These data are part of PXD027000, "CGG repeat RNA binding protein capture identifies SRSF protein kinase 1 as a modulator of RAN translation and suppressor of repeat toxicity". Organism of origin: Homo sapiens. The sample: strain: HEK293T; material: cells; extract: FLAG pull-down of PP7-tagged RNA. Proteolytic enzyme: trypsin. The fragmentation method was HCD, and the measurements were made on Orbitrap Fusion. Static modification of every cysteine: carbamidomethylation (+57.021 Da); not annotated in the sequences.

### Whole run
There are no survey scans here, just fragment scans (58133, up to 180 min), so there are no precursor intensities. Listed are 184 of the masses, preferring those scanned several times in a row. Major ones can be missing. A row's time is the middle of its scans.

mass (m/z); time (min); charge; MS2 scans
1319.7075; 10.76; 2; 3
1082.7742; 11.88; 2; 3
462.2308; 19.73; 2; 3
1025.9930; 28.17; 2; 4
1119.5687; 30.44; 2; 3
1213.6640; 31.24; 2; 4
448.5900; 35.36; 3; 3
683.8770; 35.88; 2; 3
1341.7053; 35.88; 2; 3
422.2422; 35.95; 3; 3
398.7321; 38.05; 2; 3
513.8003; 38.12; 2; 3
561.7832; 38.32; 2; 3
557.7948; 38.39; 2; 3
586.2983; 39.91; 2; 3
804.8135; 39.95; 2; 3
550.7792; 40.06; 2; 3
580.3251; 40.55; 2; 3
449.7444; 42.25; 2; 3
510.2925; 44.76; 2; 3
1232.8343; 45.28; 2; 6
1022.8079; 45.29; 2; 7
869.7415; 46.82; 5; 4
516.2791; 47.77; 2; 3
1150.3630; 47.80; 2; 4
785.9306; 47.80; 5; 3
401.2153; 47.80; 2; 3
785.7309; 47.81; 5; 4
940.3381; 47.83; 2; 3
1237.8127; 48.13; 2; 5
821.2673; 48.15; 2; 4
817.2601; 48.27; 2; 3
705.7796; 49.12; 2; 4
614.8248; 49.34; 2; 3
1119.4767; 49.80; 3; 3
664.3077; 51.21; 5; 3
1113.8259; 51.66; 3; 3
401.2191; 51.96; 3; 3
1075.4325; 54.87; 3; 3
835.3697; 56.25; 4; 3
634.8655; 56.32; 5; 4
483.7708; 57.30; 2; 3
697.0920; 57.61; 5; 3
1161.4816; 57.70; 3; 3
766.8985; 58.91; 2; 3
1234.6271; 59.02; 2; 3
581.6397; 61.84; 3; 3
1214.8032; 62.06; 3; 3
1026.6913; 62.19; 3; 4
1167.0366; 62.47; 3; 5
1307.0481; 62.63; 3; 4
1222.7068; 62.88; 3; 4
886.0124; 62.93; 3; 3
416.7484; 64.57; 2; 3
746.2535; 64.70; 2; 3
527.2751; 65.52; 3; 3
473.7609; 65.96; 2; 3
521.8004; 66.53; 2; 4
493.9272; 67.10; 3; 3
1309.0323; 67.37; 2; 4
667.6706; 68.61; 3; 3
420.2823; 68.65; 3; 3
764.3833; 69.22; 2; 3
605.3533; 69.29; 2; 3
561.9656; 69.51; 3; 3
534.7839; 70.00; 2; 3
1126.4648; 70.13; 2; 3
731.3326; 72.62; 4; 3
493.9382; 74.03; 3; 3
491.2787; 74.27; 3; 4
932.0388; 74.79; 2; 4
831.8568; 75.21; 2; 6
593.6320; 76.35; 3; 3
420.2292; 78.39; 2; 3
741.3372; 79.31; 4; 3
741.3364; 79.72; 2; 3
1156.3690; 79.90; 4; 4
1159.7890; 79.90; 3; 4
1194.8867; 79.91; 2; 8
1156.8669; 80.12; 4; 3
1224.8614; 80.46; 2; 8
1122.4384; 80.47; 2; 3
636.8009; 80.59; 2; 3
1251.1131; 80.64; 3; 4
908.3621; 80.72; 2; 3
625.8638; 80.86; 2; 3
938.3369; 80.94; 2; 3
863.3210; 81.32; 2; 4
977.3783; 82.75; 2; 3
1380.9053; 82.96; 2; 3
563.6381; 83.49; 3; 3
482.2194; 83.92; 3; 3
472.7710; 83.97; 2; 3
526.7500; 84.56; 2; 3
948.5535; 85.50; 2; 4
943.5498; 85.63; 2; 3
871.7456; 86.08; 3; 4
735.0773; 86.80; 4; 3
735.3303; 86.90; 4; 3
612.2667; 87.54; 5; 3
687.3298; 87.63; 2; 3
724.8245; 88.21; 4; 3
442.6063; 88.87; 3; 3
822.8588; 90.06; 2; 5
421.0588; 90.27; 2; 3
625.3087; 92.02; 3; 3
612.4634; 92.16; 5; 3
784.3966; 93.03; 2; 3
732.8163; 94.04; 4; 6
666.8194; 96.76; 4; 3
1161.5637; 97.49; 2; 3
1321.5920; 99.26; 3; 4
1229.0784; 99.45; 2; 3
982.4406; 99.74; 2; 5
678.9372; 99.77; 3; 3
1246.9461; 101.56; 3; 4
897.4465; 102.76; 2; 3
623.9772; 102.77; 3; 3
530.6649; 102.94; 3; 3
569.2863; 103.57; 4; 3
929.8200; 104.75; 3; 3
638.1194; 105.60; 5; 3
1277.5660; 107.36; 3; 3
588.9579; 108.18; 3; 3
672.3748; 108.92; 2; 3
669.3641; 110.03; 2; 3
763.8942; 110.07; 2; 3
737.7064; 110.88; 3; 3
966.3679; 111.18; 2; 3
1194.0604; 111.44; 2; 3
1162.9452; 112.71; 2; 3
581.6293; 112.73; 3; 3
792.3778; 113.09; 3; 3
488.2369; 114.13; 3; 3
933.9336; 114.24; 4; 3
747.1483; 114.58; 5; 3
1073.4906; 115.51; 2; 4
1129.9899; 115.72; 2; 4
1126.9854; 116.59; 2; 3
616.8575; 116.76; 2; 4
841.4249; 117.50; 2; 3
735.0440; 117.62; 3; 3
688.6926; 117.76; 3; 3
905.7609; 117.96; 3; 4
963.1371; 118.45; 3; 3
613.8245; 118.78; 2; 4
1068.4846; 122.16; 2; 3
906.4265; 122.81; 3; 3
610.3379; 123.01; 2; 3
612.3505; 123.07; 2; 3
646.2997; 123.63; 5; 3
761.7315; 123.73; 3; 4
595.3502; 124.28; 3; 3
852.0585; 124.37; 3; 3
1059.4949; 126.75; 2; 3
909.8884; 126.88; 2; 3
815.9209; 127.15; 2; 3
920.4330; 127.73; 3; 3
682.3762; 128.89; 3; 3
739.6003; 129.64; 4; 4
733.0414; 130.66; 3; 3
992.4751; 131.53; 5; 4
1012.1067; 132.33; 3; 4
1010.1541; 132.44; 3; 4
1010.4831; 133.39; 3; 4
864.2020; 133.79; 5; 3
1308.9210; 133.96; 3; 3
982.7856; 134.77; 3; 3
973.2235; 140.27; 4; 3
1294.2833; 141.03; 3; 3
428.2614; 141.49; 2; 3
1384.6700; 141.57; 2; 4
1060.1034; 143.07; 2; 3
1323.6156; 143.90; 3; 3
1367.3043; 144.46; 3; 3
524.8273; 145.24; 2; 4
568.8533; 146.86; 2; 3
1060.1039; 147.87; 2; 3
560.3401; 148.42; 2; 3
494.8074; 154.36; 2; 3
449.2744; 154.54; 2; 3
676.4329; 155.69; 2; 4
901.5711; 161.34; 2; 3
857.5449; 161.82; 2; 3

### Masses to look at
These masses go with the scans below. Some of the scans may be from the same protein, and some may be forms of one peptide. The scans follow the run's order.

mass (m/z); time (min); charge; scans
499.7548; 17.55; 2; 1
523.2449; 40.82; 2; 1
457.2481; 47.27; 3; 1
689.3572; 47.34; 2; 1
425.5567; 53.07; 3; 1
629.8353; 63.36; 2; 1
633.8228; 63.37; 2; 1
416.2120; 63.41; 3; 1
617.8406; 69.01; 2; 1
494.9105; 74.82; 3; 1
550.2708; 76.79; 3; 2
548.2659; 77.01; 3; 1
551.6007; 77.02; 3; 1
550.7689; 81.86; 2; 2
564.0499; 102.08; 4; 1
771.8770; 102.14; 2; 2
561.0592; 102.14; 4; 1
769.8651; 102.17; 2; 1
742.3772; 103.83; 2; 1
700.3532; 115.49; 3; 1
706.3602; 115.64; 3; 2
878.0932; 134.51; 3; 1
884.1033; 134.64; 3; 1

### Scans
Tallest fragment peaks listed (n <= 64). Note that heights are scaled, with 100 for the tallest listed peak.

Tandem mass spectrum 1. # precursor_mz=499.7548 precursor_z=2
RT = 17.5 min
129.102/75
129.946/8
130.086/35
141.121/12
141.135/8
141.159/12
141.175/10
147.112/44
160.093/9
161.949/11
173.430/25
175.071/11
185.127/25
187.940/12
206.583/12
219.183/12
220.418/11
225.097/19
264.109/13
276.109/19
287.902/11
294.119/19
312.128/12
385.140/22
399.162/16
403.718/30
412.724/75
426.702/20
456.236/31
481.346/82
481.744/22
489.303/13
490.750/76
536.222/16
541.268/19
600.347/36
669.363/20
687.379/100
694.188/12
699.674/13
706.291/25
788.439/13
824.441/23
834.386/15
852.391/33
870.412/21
Identified fragments:
y1	147.112
y5	600.347
y6	687.379
y7	824.441
y7(2+)	412.724
y8(2+)	456.236
b2	175.071
b3	312.128
b4	399.162
b5	536.222
b8	852.391
b8(2+)	426.702
y1-H2O	129.102
y1-NH3	130.086
y6-H2O	669.363
y7-H2O(2+)	403.718
b3-H2O	294.119
b7-H2O	706.291
b8-H2O	834.386
parent-H2O(2+)	490.750
int. SH	225.097
Putative peptide: SSHSHTSKK, 99%

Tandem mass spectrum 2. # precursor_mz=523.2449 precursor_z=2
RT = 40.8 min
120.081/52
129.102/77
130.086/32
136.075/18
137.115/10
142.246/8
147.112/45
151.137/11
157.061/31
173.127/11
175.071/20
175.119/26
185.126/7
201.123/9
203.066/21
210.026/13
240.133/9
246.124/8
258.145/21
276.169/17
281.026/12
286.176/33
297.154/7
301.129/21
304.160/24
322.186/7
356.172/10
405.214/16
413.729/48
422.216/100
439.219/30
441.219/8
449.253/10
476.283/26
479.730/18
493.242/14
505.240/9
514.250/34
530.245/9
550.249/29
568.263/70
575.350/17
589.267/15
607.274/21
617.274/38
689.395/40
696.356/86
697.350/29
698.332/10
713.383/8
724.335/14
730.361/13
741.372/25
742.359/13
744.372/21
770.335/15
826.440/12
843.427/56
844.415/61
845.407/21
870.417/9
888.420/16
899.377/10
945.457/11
Identified fragments:
y1	147.112
y3	439.219
y4	568.263
y5	696.356
y6	843.427
y6(2+)	422.216
y7(2+)	479.730
b2	203.066
b5	607.274
b6	770.335
b7	899.377
y1-H2O	129.102
y1-NH3	130.086
y2-H2O	258.145
y4-H2O	550.249
b5-H2O	589.267
a2	175.071
int. FK	276.169
int. FKE	405.214
imm. F	120.081
imm. Y	136.075
Putative peptide: SDFKEYEK, 99%

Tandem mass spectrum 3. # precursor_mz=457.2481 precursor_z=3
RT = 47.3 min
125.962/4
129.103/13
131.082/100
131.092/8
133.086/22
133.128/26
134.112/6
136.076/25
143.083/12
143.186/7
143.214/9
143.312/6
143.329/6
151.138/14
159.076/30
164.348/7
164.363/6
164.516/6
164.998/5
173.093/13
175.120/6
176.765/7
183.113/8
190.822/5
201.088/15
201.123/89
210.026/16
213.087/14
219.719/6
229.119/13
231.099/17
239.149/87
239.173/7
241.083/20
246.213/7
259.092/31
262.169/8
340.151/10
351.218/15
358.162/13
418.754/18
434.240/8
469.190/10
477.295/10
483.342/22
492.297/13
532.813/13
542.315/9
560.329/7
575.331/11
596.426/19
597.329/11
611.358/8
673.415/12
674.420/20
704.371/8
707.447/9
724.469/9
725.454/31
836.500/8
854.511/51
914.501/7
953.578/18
Identified fragments:
y1	151.138
y3	351.218
y4	483.342
y5	596.426
y6	725.454
y7	854.511
y8	953.578
y8(2+)	477.295
b2	159.076
y1-H2O	133.128
y1-NH3	134.112
y2-H2O	262.169
y6-H2O	707.447
y7-H2O	836.500
y7-H2O(2+)	418.754
y9-H2O(2+)	532.813
y10-H2O(2+)	597.329
a2	131.082
int. EEV-H2O	340.151
int. EEV	358.162
Putative peptide: SAEEVEEIK[Label:2H(4)]AEK[Label:2H(4)], 99%

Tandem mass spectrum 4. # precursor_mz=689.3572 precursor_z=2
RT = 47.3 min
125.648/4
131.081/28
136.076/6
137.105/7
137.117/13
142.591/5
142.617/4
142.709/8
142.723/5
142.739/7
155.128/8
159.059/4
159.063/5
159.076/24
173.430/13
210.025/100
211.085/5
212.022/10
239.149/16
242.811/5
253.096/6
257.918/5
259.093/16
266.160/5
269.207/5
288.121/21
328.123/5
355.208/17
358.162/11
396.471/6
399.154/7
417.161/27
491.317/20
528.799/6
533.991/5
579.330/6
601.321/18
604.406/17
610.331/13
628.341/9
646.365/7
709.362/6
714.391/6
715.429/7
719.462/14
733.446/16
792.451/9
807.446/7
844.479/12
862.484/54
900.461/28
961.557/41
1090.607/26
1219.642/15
Relative to scan 3, this peptide measures about 7.98 Da heavier. Shared peaks include scan 3's b2. Moved by the same mass: scan 3's y4 to 491.317, y5 to 604.406, y6 to 733.446, y7 to 862.484, y8 to 961.557.
Identified fragments:
y1	155.128
y3	355.208
y4	491.317
y5	604.406
y6	733.446
y7	862.484
y8	961.557
y9	1090.607
y10	1219.642
y10(2+)	610.331
b2	159.076
b3	288.121
b4	417.161
y1-H2O	137.117
y2-H2O	266.160
y6-H2O	715.429
y7-H2O	844.479
y10-H2O(2+)	601.321
b4-H2O	399.154
a2	131.081
int. EE	259.093
int. EEV	358.162
Putative peptide: SAEEVEEIK[Label:13C(6)15N(2)]AEK[Label:13C(6)15N(2)], 99%

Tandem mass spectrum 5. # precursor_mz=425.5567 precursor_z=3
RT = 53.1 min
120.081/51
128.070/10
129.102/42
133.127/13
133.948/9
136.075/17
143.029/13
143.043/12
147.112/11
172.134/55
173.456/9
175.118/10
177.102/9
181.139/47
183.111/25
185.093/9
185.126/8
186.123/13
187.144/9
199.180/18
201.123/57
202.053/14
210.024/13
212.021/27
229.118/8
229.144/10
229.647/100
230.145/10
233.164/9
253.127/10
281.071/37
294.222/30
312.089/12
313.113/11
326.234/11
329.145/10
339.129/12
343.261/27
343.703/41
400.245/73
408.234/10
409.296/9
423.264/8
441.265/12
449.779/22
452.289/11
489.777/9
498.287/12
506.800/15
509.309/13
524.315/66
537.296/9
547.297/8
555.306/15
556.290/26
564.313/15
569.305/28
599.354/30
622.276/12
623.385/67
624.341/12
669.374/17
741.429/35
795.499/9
Identified fragments:
y1	181.139
y2	343.261
y2(2+)	172.134
y3(2+)	229.647
y5(2+)	343.703
y6(2+)	400.245
y7(2+)	449.779
y8(2+)	506.800
y9(2+)	564.313
y2-NH3	326.234
y3-NH3	441.265
y4-H2O	555.306
y4-NH3	556.290
y5-NH3	669.374
y8-NH3(2+)	498.287
b3-CH4SO	313.113
int. DNV	329.145
Putative peptide: M[Oxidation]DNVLIDDR[Label:13C(6)]R[Label:13C(6)], 99%

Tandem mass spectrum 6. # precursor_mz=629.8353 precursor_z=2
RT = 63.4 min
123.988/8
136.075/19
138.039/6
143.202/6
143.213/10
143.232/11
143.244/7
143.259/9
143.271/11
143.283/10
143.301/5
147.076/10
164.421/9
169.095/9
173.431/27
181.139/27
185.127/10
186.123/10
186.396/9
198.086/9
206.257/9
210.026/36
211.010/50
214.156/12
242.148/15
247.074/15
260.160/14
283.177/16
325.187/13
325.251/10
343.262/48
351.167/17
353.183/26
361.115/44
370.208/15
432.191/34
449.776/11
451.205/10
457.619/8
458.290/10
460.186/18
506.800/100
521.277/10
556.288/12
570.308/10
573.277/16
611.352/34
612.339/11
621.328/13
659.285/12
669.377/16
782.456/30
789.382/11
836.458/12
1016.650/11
Compared with scan 5, the neutral mass is about 15.99 Da lighter. Shared peaks include that scan's y1, y2, y7(2+) and y8(2+).
Identified fragments:
y1	181.139
y2	343.262
y3	458.290
y7(2+)	449.776
y8(2+)	506.800
b2	247.074
b3	361.115
b4	460.186
b5	573.277
y2-H2O	325.251
y4-NH3	556.288
y5-NH3	669.377
y6-NH3	782.456
a4	432.191
parent-NH3(2+)	621.328
Putative peptide: MDNVLIDDR[Label:13C(6)]R[Label:13C(6)], 99%

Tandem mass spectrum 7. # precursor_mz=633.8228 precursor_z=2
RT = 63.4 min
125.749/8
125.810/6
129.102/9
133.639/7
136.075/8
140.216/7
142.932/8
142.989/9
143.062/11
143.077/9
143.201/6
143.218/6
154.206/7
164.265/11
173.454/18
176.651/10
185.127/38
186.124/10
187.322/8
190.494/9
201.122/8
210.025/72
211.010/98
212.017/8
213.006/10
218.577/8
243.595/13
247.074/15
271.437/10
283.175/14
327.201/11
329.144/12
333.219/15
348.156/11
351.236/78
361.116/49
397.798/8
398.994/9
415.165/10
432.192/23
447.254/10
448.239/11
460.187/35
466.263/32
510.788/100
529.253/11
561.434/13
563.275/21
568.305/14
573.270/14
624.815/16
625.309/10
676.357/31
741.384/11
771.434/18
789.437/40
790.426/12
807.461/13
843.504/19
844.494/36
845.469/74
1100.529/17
Against scan 6, the neutral mass is about 7.98 Da heavier. The peaks in common include scan 6's b2, b3, b4 and b5. Moved by the same mass, divided by the ion's charge: that scan's y2 to 351.236, y3 to 466.263, y8(2+) to 510.788.
Identified fragments:
y1	185.127
y2	351.236
y3	466.263
y6	807.461
y8(2+)	510.788
y9(2+)	568.305
b2	247.074
b3	361.116
b4	460.187
b5	573.270
y4-H2O	563.275
y6-NH3	790.426
a4	432.192
parent-H2O(2+)	624.815
parent-NH3(2+)	625.309
int. NVL	327.201
int. DNV	329.144
Putative peptide: MDNVLIDDR[Label:13C(6)15N(4)]R[Label:13C(6)15N(4)], 99%

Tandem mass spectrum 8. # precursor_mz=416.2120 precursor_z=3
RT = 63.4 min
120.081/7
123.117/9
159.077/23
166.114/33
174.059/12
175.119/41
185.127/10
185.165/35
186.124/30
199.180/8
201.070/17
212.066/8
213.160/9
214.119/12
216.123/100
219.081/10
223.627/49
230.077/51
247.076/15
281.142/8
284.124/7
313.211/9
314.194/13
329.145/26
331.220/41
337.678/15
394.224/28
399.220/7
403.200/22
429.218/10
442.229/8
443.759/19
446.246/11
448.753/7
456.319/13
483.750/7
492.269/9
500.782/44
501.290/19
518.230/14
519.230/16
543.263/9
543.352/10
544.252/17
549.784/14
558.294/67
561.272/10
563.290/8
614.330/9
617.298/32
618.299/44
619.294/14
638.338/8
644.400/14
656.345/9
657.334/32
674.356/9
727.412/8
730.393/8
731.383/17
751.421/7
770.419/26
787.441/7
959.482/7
Against scan 6, the neutral mass is about 12.04 Da lighter. Shared peaks include that scan's b2. Moved by the same mass, divided by the ion's charge: that scan's y2 to 331.220, y3 to 446.246, y7(2+) to 443.759, y8(2+) to 500.782.
Identified fragments:
y1	175.119
y2	331.220
y2(2+)	166.114
y3	446.246
y3(2+)	223.627
y4	561.272
y4(2+)	281.142
y5	674.356
y5(2+)	337.678
y6	787.441
y6(2+)	394.224
y7(2+)	443.759
y8(2+)	500.782
y9(2+)	558.294
b2	247.076
y2-H2O	313.211
y2-NH3	314.194
y3-NH3	429.218
y4-H2O	543.263
y4-NH3	544.252
y5-H2O	656.345
y5-NH3	657.334
y6-NH3	770.419
y8-NH3(2+)	492.269
y9-NH3(2+)	549.784
a2	219.081
int. VL-CO	185.165
int. NV-CO	186.124
int. VL	213.160
int. NV	214.119
int. DN	230.077
int. DNV	329.145
int. DNVL	442.229
Putative peptide: MDNVLIDDRR, 99%

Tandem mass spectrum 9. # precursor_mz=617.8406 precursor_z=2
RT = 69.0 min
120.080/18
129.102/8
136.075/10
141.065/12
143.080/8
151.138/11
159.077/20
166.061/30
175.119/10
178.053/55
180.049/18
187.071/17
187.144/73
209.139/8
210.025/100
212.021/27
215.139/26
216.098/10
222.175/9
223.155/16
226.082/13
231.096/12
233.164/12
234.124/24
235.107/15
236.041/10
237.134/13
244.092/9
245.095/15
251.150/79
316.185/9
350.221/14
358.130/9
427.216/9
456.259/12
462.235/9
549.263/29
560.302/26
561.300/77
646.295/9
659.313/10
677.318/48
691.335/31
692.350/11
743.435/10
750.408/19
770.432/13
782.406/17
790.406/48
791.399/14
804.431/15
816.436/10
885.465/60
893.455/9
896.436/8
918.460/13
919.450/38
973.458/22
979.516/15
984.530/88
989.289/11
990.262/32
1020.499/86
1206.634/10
Identified fragments:
y1	151.138
y2	222.175
y7	770.432
y8	885.465
y9	984.530
y10(2+)	561.300
b2	251.150
b3	350.221
b8-H2O	896.436
a2	223.155
imm. F	120.080
Putative peptide: IHVDFSQSVAK[Label:2H(4)], 99%

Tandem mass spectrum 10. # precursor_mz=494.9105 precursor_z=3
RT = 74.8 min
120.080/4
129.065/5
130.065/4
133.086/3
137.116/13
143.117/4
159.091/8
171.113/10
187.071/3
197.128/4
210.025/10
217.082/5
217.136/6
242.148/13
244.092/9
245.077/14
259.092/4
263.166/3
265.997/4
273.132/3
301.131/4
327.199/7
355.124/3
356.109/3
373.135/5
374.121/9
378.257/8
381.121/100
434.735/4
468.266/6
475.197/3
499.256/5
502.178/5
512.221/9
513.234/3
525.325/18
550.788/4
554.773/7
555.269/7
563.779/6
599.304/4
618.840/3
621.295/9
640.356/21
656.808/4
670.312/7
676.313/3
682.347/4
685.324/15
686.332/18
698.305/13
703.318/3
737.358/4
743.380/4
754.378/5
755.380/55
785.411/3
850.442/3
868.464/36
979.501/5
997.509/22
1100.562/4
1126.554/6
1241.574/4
Identified fragments:
y3	378.257
y4	525.325
y4(2+)	263.166
y5	640.356
y6	755.380
y7	868.464
y7(2+)	434.735
y8	997.509
y8(2+)	499.256
y9	1126.554
y9(2+)	563.779
y11(2+)	656.808
y12(2+)	685.324
b2	171.113
b3	242.148
b11	1241.574
b11(2+)	621.295
y6-H2O	737.358
y7-H2O	850.442
y8-H2O	979.501
y9-H2O(2+)	554.773
y9-NH3(2+)	555.269
y12-H2O(2+)	676.313
a2	143.117
int. GA	129.065
int. AD	187.071
int. DE-CO	217.082
int. GAD	244.092
int. DE	245.077
int. EE	259.092
int. DEE-H2O	356.109
int. GADE	373.135
int. DEE	374.121
imm. F	120.080
Putative peptide: IGADEEIDDFK[Label:13C(6)15N(2)]GR[Label:13C(6)15N(4)], 99%

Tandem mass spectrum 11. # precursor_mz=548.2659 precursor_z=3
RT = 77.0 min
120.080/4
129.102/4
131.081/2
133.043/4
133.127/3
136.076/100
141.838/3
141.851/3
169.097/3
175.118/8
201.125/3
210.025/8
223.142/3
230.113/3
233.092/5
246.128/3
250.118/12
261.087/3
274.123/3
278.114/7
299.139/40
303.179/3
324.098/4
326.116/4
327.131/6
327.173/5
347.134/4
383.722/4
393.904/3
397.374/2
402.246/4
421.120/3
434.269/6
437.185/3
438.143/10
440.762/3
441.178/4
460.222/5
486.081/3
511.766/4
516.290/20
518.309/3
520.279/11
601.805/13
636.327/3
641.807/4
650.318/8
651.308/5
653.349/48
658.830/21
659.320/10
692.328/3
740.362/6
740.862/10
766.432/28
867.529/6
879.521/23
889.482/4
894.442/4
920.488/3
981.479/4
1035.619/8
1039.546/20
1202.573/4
Identified fragments:
y1	175.118
y2	303.179
y3	402.246
y4	516.290
y5	653.349
y5(2+)	327.173
y6	766.432
y6(2+)	383.722
y7	879.521
y8	1039.546
y8(2+)	520.279
y9(2+)	601.805
y10(2+)	658.830
y11(2+)	740.362
b2	327.131
b3	441.178
y5-NH3	636.327
y8-NH3(2+)	511.766
y10-NH3(2+)	650.318
a2	299.139
int. CL-CO	246.128
int. YN-CO	250.118
int. CL	274.123
int. YN	278.114
int. YCL	437.185
int. NYC	438.143
imm. C(cam)	133.043
imm. Y	136.076
y11(2+)+i	740.862
Putative peptide: YYNYCLIHNVQR, 99%

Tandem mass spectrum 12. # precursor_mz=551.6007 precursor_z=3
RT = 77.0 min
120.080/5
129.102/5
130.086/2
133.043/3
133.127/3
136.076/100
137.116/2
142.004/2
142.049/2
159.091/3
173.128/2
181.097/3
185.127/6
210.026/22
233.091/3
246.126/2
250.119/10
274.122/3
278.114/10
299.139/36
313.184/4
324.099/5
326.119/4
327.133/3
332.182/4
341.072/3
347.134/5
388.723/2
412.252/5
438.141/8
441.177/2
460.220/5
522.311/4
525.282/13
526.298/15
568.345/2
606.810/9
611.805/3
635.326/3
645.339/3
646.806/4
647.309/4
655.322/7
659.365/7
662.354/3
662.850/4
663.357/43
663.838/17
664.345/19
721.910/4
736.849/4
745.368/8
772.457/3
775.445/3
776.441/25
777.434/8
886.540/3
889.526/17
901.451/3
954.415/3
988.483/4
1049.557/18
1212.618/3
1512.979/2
Compared with scan 11, the neutral mass is about 10.00 Da heavier. The peaks in common include that scan's b2 and b3. Shifted by that mass: scan 11's y1 to 185.127, y2 to 313.184, y3 to 412.252, y4 to 526.298, y5 to 663.357.
Identified fragments:
y1	185.127
y2	313.184
y3	412.252
y4	526.298
y5	663.357
y5(2+)	332.182
y6	776.441
y6(2+)	388.723
y7	889.526
y8	1049.557
y8(2+)	525.282
y9	1212.618
y9(2+)	606.810
y10(2+)	663.838
y11(2+)	745.368
b2	327.133
b3	441.177
y10-NH3(2+)	655.322
y11-NH3(2+)	736.849
a2	299.139
int. CL-CO	246.126
int. YN-CO	250.119
int. CL	274.122
int. YN	278.114
int. YC	324.099
int. NYC	438.141
imm. C(cam)	133.043
imm. Y	136.076
y10(2+)+i	664.345
Putative peptide: YYNYCLIHNVQR[Label:13C(6)15N(4)], 99%

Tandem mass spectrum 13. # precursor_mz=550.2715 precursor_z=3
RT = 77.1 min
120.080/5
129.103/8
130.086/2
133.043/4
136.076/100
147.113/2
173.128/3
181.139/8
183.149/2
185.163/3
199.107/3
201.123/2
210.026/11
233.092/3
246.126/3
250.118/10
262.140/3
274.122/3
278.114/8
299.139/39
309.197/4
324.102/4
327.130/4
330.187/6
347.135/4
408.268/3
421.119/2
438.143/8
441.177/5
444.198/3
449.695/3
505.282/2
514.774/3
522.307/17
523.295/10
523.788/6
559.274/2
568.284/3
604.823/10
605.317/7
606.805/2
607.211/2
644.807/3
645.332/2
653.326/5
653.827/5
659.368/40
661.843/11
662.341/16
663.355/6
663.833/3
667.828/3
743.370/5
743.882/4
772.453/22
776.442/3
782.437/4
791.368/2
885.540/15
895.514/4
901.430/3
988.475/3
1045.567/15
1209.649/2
Compared with scan 11, this peptide measures about 6.02 Da heavier. The peaks in common include scan 11's b2 and b3. Moved by the same mass: scan 11's y1 to 181.139, y2 to 309.197, y3 to 408.268, y4 to 522.307, y5 to 659.368.
Identified fragments:
y1	181.139
y2	309.197
y3	408.268
y4	522.307
y5	659.368
y5(2+)	330.187
y6	772.453
y7	885.540
y8	1045.567
y8(2+)	523.295
y9(2+)	604.823
y10(2+)	661.843
y11(2+)	743.370
b2	327.130
b3	441.177
y4-NH3	505.282
y8-NH3(2+)	514.774
y10-NH3(2+)	653.326
a2	299.139
int. CL-CO	246.126
int. YN-CO	250.118
int. CL	274.122
int. YN	278.114
int. YC	324.102
int. NYC	438.143
imm. C(cam)	133.043
imm. Y	136.076
y10-NH3(2+)+i	653.827
y10(2+)+i	662.341
Putative peptide: YYNYCLIHNVQR[Label:13C(6)], 99%

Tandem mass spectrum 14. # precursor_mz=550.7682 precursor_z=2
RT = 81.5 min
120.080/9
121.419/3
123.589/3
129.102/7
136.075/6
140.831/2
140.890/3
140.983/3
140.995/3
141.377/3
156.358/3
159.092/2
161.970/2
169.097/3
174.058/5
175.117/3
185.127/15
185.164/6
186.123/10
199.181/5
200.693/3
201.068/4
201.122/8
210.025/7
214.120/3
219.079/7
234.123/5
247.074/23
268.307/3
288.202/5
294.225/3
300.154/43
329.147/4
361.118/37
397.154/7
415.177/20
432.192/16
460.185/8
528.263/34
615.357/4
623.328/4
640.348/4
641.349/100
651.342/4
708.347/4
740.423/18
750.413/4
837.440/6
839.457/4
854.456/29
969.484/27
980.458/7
Relative to scan 7, this peptide measures about 166.11 Da lighter. The peaks in common include that scan's b2, b3, b4 and y1. Shifted by that mass: that scan's y3 to 300.154 (y2 here), y6 to 641.349 (y5 here).
Identified fragments:
y1	185.127
y2	300.154
y3	415.177
y4	528.263
y5	641.349
y6	740.423
y7	854.456
y8	969.484
b2	247.074
b3	361.118
b4	460.185
y7-NH3	837.440
a2	219.079
a4	432.192
int. NV-CO	186.123
int. NV	214.120
int. DNV	329.147
Putative peptide: MDNVLIDDR[Label:13C(6)15N(4)], 99%

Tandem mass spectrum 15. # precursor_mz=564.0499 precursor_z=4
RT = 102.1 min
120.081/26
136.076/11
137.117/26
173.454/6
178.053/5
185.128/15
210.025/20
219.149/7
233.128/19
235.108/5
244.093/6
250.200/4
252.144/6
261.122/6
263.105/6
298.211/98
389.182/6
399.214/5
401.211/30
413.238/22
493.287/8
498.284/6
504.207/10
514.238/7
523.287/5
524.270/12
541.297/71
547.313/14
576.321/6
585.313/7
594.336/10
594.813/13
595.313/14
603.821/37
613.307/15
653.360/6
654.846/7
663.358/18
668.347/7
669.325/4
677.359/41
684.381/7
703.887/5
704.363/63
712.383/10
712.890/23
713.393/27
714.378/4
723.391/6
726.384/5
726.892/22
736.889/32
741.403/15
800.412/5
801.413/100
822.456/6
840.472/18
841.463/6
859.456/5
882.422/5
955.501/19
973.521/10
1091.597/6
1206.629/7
Identified fragments:
y1	185.128
y2	298.211
y3	413.238
y4	541.297
y5	704.363
y6	801.413
y6(2+)	401.211
b2	250.200
b4	493.287
b5	594.336
b6	741.403
b7	840.472
b8	955.501
b10	1206.629
b10(2+)	603.821
b11(2+)	677.359
b12(2+)	726.892
y4-H2O	523.287
b5-H2O	576.321
b6-H2O	723.391
b7-H2O	822.456
b10-H2O(2+)	594.813
b10-NH3(2+)	595.313
b11-H2O(2+)	668.347
int. PY-CO	233.128
int. DF-CO	235.108
int. NE	244.093
int. DK[Label:13C(6)15N(2)]	252.144
int. PY	261.122
int. DF	263.105
int. PYQ	389.182
int. K[Label:13C(6)15N(2)]DF	399.214
int. FVDK[Label:13C(6)15N(2)]	498.284
int. PYQD	504.207
int. DK[Label:13C(6)15N(2)]DF	514.238
imm. F	120.081
imm. Y	136.076
Putative peptide: K[Label:13C(6)15N(2)]INETFVDK[Label:13C(6)15N(2)]DFVPYQDIR[Label:13C(6)15N(4)], 99%

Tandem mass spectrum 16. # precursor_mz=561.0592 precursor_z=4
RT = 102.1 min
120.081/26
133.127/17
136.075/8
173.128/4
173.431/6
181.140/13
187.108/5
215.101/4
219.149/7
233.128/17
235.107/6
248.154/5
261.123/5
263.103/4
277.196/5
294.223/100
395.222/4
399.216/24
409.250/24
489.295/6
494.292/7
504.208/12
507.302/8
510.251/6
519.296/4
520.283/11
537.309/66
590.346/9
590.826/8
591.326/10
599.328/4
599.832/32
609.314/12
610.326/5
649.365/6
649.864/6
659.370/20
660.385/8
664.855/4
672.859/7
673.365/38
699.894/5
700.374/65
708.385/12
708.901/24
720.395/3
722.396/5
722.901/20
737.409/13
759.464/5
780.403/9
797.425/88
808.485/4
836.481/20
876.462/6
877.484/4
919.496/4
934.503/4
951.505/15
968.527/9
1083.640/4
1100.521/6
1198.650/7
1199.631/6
Identified fragments:
y1	181.140
y2	294.223
y3	409.250
y4	537.309
y5	700.374
y6	797.425
y6(2+)	399.216
b4	489.295
b5	590.346
b6	737.409
b7	836.481
b8	951.505
b9	1083.640
b10	1198.650
b10(2+)	599.832
b11(2+)	673.365
b12(2+)	722.901
y2-NH3	277.196
y4-H2O	519.296
y4-NH3	520.283
y6-NH3	780.403
b6-NH3	720.395
b10-H2O(2+)	590.826
b10-NH3(2+)	591.326
b11-NH3(2+)	664.855
a7	808.485
int. VD-CO	187.108
int. VD	215.101
int. PY-CO	233.128
int. DF-CO	235.107
int. DK[Label:2H(4)]	248.154
int. PY	261.123
int. DF	263.103
int. K[Label:2H(4)]DF	395.222
int. FVDK[Label:2H(4)]	494.292
int. PYQD	504.208
int. DK[Label:2H(4)]DF	510.251
imm. F	120.081
imm. Y	136.075
Putative peptide: K[Label:2H(4)]INETFVDK[Label:2H(4)]DFVPYQDIR[Label:13C(6)], 99%

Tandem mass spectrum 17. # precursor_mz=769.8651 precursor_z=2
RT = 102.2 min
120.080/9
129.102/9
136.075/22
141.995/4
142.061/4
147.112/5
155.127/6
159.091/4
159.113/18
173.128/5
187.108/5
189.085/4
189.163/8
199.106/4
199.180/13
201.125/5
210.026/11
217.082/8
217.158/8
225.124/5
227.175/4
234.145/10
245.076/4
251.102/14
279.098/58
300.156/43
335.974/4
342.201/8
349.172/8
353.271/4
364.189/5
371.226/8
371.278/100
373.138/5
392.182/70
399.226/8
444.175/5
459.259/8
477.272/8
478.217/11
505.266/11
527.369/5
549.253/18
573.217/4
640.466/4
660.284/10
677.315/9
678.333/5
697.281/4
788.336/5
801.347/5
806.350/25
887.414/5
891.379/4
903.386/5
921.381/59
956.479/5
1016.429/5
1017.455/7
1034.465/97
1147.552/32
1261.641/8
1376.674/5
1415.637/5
Identified fragments:
y1	147.112
y2	234.145
y3	349.172
y4	478.217
y5	549.253
y6	677.315
y7	806.350
y8	921.381
y9	1034.465
y10	1147.552
b2	279.098
b3	392.182
b4	505.266
y1-H2O	129.102
y6-NH3	660.284
y7-H2O	788.336
a2	251.102
a3	364.189
a4	477.272
int. LI-CO	199.180
int. DE-CO	217.082
int. LI	227.175
int. DE	245.076
int. DLI	342.201
int. DEQ	373.138
int. DEQA	444.175
imm. Y	136.075
Putative peptide: YDLILDEQAEDSK, 99%

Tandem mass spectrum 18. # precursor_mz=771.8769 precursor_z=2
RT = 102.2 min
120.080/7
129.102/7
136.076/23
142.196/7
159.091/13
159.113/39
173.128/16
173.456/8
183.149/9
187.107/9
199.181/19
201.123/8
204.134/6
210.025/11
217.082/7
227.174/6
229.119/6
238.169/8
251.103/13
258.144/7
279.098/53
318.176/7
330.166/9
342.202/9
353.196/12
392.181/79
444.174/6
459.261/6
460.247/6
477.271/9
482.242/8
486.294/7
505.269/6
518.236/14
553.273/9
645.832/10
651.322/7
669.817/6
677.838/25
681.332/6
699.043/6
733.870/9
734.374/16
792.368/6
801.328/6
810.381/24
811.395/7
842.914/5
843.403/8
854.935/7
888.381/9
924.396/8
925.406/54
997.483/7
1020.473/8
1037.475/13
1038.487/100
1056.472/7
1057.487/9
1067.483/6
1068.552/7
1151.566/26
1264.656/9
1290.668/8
Against scan 17, this peptide measures about 4.02 Da heavier. Recurring here: scan 17's b2, b3 and b4. Shifted by that mass: scan 17's y2 to 238.169, y3 to 353.196, y4 to 482.242, y5 to 553.273, y6 to 681.332.
Identified fragments:
y2	238.169
y3	353.196
y4	482.242
y5	553.273
y6	681.332
y7	810.381
y8	925.406
y9	1038.487
y10	1151.566
y11	1264.656
b2	279.098
b3	392.181
b4	505.269
y7-H2O	792.368
y9-H2O	1020.473
a2	251.103
a4	477.271
int. LI-CO	199.181
int. DL-CO	201.123
int. LI	227.174
int. DL	229.119
int. DLI	342.202
int. DEQA	444.174
imm. Y	136.076
Putative peptide: YDLILDEQAEDSK[Label:2H(4)], 99%

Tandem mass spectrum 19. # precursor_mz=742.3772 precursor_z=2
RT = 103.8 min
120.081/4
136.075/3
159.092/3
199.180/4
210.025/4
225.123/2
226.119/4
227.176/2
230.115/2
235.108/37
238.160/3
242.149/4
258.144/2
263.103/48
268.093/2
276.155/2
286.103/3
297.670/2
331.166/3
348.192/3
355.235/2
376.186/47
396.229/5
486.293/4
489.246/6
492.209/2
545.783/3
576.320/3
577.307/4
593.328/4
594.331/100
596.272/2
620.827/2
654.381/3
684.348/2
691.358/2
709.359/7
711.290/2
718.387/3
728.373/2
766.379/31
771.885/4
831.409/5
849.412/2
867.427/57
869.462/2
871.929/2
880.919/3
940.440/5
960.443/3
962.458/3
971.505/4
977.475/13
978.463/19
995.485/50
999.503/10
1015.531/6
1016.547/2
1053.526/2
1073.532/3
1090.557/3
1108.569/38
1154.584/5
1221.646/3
Identified fragments:
y2	238.160
y4	396.229
y6	594.331
y7	709.359
y8	766.379
y9	867.427
y10	995.485
y11	1108.569
y12	1221.646
b2	263.103
b3	376.186
y6-H2O	576.320
y6-NH3	577.307
y9-H2O	849.412
y10-H2O	977.475
y10-NH3	978.463
y10-H2O(2+)	489.246
y11-H2O	1090.557
y11-H2O(2+)	545.783
a2	235.108
a3	348.192
int. II-CO	199.180
int. II	227.176
int. QT	230.115
int. IQ	242.149
int. IIQ	355.235
imm. F	120.081
Putative peptide: DFIIQTGDPTGTGR[Label:13C(6)], 99%

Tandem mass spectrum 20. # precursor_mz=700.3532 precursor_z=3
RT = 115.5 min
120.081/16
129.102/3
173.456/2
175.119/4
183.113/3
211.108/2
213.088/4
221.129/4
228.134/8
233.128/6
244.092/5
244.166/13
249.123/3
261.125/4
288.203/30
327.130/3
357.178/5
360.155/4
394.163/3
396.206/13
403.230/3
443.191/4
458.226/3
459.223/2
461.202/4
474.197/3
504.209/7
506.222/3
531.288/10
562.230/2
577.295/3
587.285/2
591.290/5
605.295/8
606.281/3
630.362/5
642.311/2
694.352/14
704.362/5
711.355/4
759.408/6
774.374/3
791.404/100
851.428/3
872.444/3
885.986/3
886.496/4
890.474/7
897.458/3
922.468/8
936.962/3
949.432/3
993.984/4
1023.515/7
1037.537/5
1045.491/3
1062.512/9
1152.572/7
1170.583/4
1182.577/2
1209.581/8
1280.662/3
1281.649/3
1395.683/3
Identified fragments:
y1	175.119
y2	288.203
y3	403.230
y4	531.288
y5	694.352
y6	791.404
y6(2+)	396.206
y7	890.474
y8	1037.537
y9	1152.572
y10	1280.662
y11	1395.683
b2	228.134
b3	357.178
b4	458.226
b5	605.295
b6	704.362
b9	1062.512
b10	1209.581
y6-NH3	774.374
b2-NH3	211.108
b5-H2O	587.285
b9-NH3	1045.491
a5	577.295
int. TF-CO	221.129
int. PY-CO	233.128
int. NE	244.092
int. TF	249.123
int. PY	261.125
int. DFVP	459.223
int. PYQD	504.209
int. DKDF	506.222
imm. F	120.081
Putative peptide: INETFVDKDFVPYQDIR, 99%
Likely co-fragmented peptide: ETFTYEWTVPK, charge 2, m/z 700.84; its peaks: y2 244.166, y5 630.362, y6 759.408, y7 922.468, y8 1023.515, y9 1170.583

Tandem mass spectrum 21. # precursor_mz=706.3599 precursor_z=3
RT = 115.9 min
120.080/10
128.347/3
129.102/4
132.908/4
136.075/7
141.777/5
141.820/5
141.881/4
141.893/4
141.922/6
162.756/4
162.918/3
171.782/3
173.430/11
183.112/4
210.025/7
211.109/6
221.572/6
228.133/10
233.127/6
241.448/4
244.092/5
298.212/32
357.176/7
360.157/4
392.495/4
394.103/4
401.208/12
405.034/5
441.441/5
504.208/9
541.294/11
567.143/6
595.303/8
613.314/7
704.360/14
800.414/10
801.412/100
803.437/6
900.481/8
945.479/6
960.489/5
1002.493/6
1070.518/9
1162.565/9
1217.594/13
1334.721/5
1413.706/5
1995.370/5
Against scan 15, the neutral mass is about 136.11 Da lighter. The peaks in common include scan 15's y2, y4, y6 and y6(2+). Shifted by that mass: scan 15's b4 to 357.176 (b3 here), b7 to 704.360 (b6 here), b10 to 1070.518 (b9 here).
Identified fragments:
y2	298.212
y4	541.294
y6	801.412
y6(2+)	401.208
y7	900.481
y9	1162.565
y15(2+)	945.479
y16(2+)	1002.493
b2	228.133
b3	357.176
b6	704.360
b9	1070.518
b10	1217.594
b12	1413.706
b2-NH3	211.109
int. NE	244.092
int. PYQD	504.208
imm. F	120.080
imm. Y	136.075
Putative peptide: INETFVDK[Label:13C(6)15N(2)]DFVPYQDIR[Label:13C(6)15N(4)], 99%

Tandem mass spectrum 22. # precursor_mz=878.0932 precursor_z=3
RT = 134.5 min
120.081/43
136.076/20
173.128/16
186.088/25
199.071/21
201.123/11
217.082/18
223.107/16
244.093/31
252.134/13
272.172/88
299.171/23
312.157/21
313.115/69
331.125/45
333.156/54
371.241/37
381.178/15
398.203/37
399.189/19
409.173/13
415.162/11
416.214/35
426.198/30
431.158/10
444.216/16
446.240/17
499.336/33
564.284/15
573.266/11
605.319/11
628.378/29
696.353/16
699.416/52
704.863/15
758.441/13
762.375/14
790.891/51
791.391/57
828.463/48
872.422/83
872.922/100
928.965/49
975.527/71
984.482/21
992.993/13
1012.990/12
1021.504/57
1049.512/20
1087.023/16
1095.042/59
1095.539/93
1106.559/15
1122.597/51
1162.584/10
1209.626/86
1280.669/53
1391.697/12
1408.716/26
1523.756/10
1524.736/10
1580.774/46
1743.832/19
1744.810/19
Identified fragments:
y2	272.172
y3	371.241
y4	499.336
y5	628.378
y6	699.416
y7	828.463
y8	975.527
y9	1122.597
y10	1209.626
y10(2+)	605.319
y11	1280.669
y12	1408.716
y12(2+)	704.863
y13	1523.756
y13(2+)	762.375
y14	1580.774
y14(2+)	790.891
y15	1743.832
y15(2+)	872.422
y16(2+)	928.965
y17(2+)	992.993
y18(2+)	1021.504
y19(2+)	1095.042
b3	244.093
b4	331.125
y12-NH3	1391.697
y12-NH3(2+)	696.353
y17-NH3(2+)	984.482
y18-NH3(2+)	1012.990
b4-H2O	313.115
b5-H2O	426.198
b6-H2O	573.266
int. SI-CO	173.128
int. GQ	186.088
int. ES-H2O	199.071
int. SI	201.123
int. ES	217.082
int. GQL	299.171
int. FGQ	333.156
int. IFGQ	446.240
imm. F	120.081
imm. Y	136.076
y14(2+)+i	791.391
y15(2+)+i	872.922
y19(2+)+i	1095.539
Putative peptide: GGESIFGQLYGDQASFFEAEKVPR, 99%

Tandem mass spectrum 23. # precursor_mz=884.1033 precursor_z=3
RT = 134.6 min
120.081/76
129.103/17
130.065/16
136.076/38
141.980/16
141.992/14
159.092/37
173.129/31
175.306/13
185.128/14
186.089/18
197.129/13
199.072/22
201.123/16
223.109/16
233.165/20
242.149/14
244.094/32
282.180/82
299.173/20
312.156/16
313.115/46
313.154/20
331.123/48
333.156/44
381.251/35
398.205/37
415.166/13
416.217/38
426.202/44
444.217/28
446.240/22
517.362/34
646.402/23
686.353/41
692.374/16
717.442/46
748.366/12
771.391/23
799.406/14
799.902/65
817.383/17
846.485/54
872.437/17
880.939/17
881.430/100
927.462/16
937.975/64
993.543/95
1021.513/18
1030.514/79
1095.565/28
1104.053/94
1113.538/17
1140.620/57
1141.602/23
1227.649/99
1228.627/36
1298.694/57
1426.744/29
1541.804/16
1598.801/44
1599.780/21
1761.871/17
Relative to scan 22, this peptide measures about 18.03 Da heavier. The peaks in common include that scan's b3 and b4. Shifted by that mass: scan 22's y4 to 517.362, y5 to 646.402, y6 to 717.442, y7 to 846.485, y8 to 993.543.
Identified fragments:
y1	185.128
y2	282.180
y3	381.251
y4	517.362
y5	646.402
y6	717.442
y7	846.485
y8	993.543
y9	1140.620
y10	1227.649
y11	1298.694
y12	1426.744
y13(2+)	771.391
y14	1598.801
y14(2+)	799.902
y15	1761.871
y15(2+)	881.430
y16(2+)	937.975
y18(2+)	1030.514
y19(2+)	1104.053
b3	244.094
b4	331.123
b5	444.217
y15-H2O(2+)	872.437
y18-H2O(2+)	1021.513
b4-H2O	313.115
b5-H2O	426.202
a5	416.217
int. SI-CO	173.129
int. GQ	186.089
int. VP	197.129
int. SI	201.123
int. QL	242.149
int. GQL	299.173
int. FGQ	333.156
int. IFGQ	446.240
imm. F	120.081
imm. Y	136.076
Putative peptide: GGESIFGQLYGDQASFFEAEK[Label:13C(6)15N(2)]VPR[Label:13C(6)15N(4)], 99%

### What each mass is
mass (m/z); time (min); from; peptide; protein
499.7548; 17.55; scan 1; SSHSHTSKK; PPIL4
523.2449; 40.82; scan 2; SDFKEYEK; PPIL4
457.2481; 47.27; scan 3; SAEEVEEIK[Label:2H(4)]AEK[Label:2H(4)]; PPIL4
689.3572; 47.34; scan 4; SAEEVEEIK[Label:13C(6)15N(2)]AEK[Label:13C(6)15N(2)]; PPIL4
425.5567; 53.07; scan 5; M[Oxidation]DNVLIDDR[Label:13C(6)]R[Label:13C(6)]; PPIL4
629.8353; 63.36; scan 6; MDNVLIDDR[Label:13C(6)]R[Label:13C(6)]; PPIL4
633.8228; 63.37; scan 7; MDNVLIDDR[Label:13C(6)15N(4)]R[Label:13C(6)15N(4)]; PPIL4
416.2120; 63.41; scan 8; MDNVLIDDRR; PPIL4
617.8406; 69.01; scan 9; IHVDFSQSVAK[Label:2H(4)]; PPIL4
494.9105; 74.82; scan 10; IGADEEIDDFK[Label:13C(6)15N(2)]GR[Label:13C(6)15N(4)]; PPIL4
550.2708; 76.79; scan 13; YYNYCLIHNVQR[Label:13C(6)]; PPIL4
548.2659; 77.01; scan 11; YYNYCLIHNVQR; PPIL4
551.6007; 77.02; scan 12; YYNYCLIHNVQR[Label:13C(6)15N(4)]; PPIL4
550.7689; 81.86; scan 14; MDNVLIDDR[Label:13C(6)15N(4)]; PPIL4
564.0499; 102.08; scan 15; K[Label:13C(6)15N(2)]INETFVDK[Label:13C(6)15N(2)]DFVPYQDIR[Label:13C(6)15N(4)]; PPIL4
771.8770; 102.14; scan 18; YDLILDEQAEDSK[Label:2H(4)]; PPIL4
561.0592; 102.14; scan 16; K[Label:2H(4)]INETFVDK[Label:2H(4)]DFVPYQDIR[Label:13C(6)]; PPIL4
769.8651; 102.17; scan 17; YDLILDEQAEDSK; PPIL4
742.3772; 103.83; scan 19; DFIIQTGDPTGTGR[Label:13C(6)]; PPIL4
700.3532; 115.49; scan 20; INETFVDKDFVPYQDIR; PPIL4
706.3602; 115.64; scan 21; INETFVDK[Label:13C(6)15N(2)]DFVPYQDIR[Label:13C(6)15N(4)]; PPIL4
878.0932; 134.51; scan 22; GGESIFGQLYGDQASFFEAEKVPR; PPIL4
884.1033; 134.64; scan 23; GGESIFGQLYGDQASFFEAEK[Label:13C(6)15N(2)]VPR[Label:13C(6)15N(4)]; PPIL4

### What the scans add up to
- Scans 1, 2, 3, 4, 5, 6, 7, 8, 9, 10, 11, 12, 13, 14, 15, 16, 17, 18, 19, 20, 21, 22 and 23: 13 peptides of Peptidyl-prolyl cis-trans isomerase-like 4 (PPIL4, Q8WUA2). These scans cover residues 36-85, 138-155, 191-215, 301-321, 334-341 and 363-384 of its 492 residues.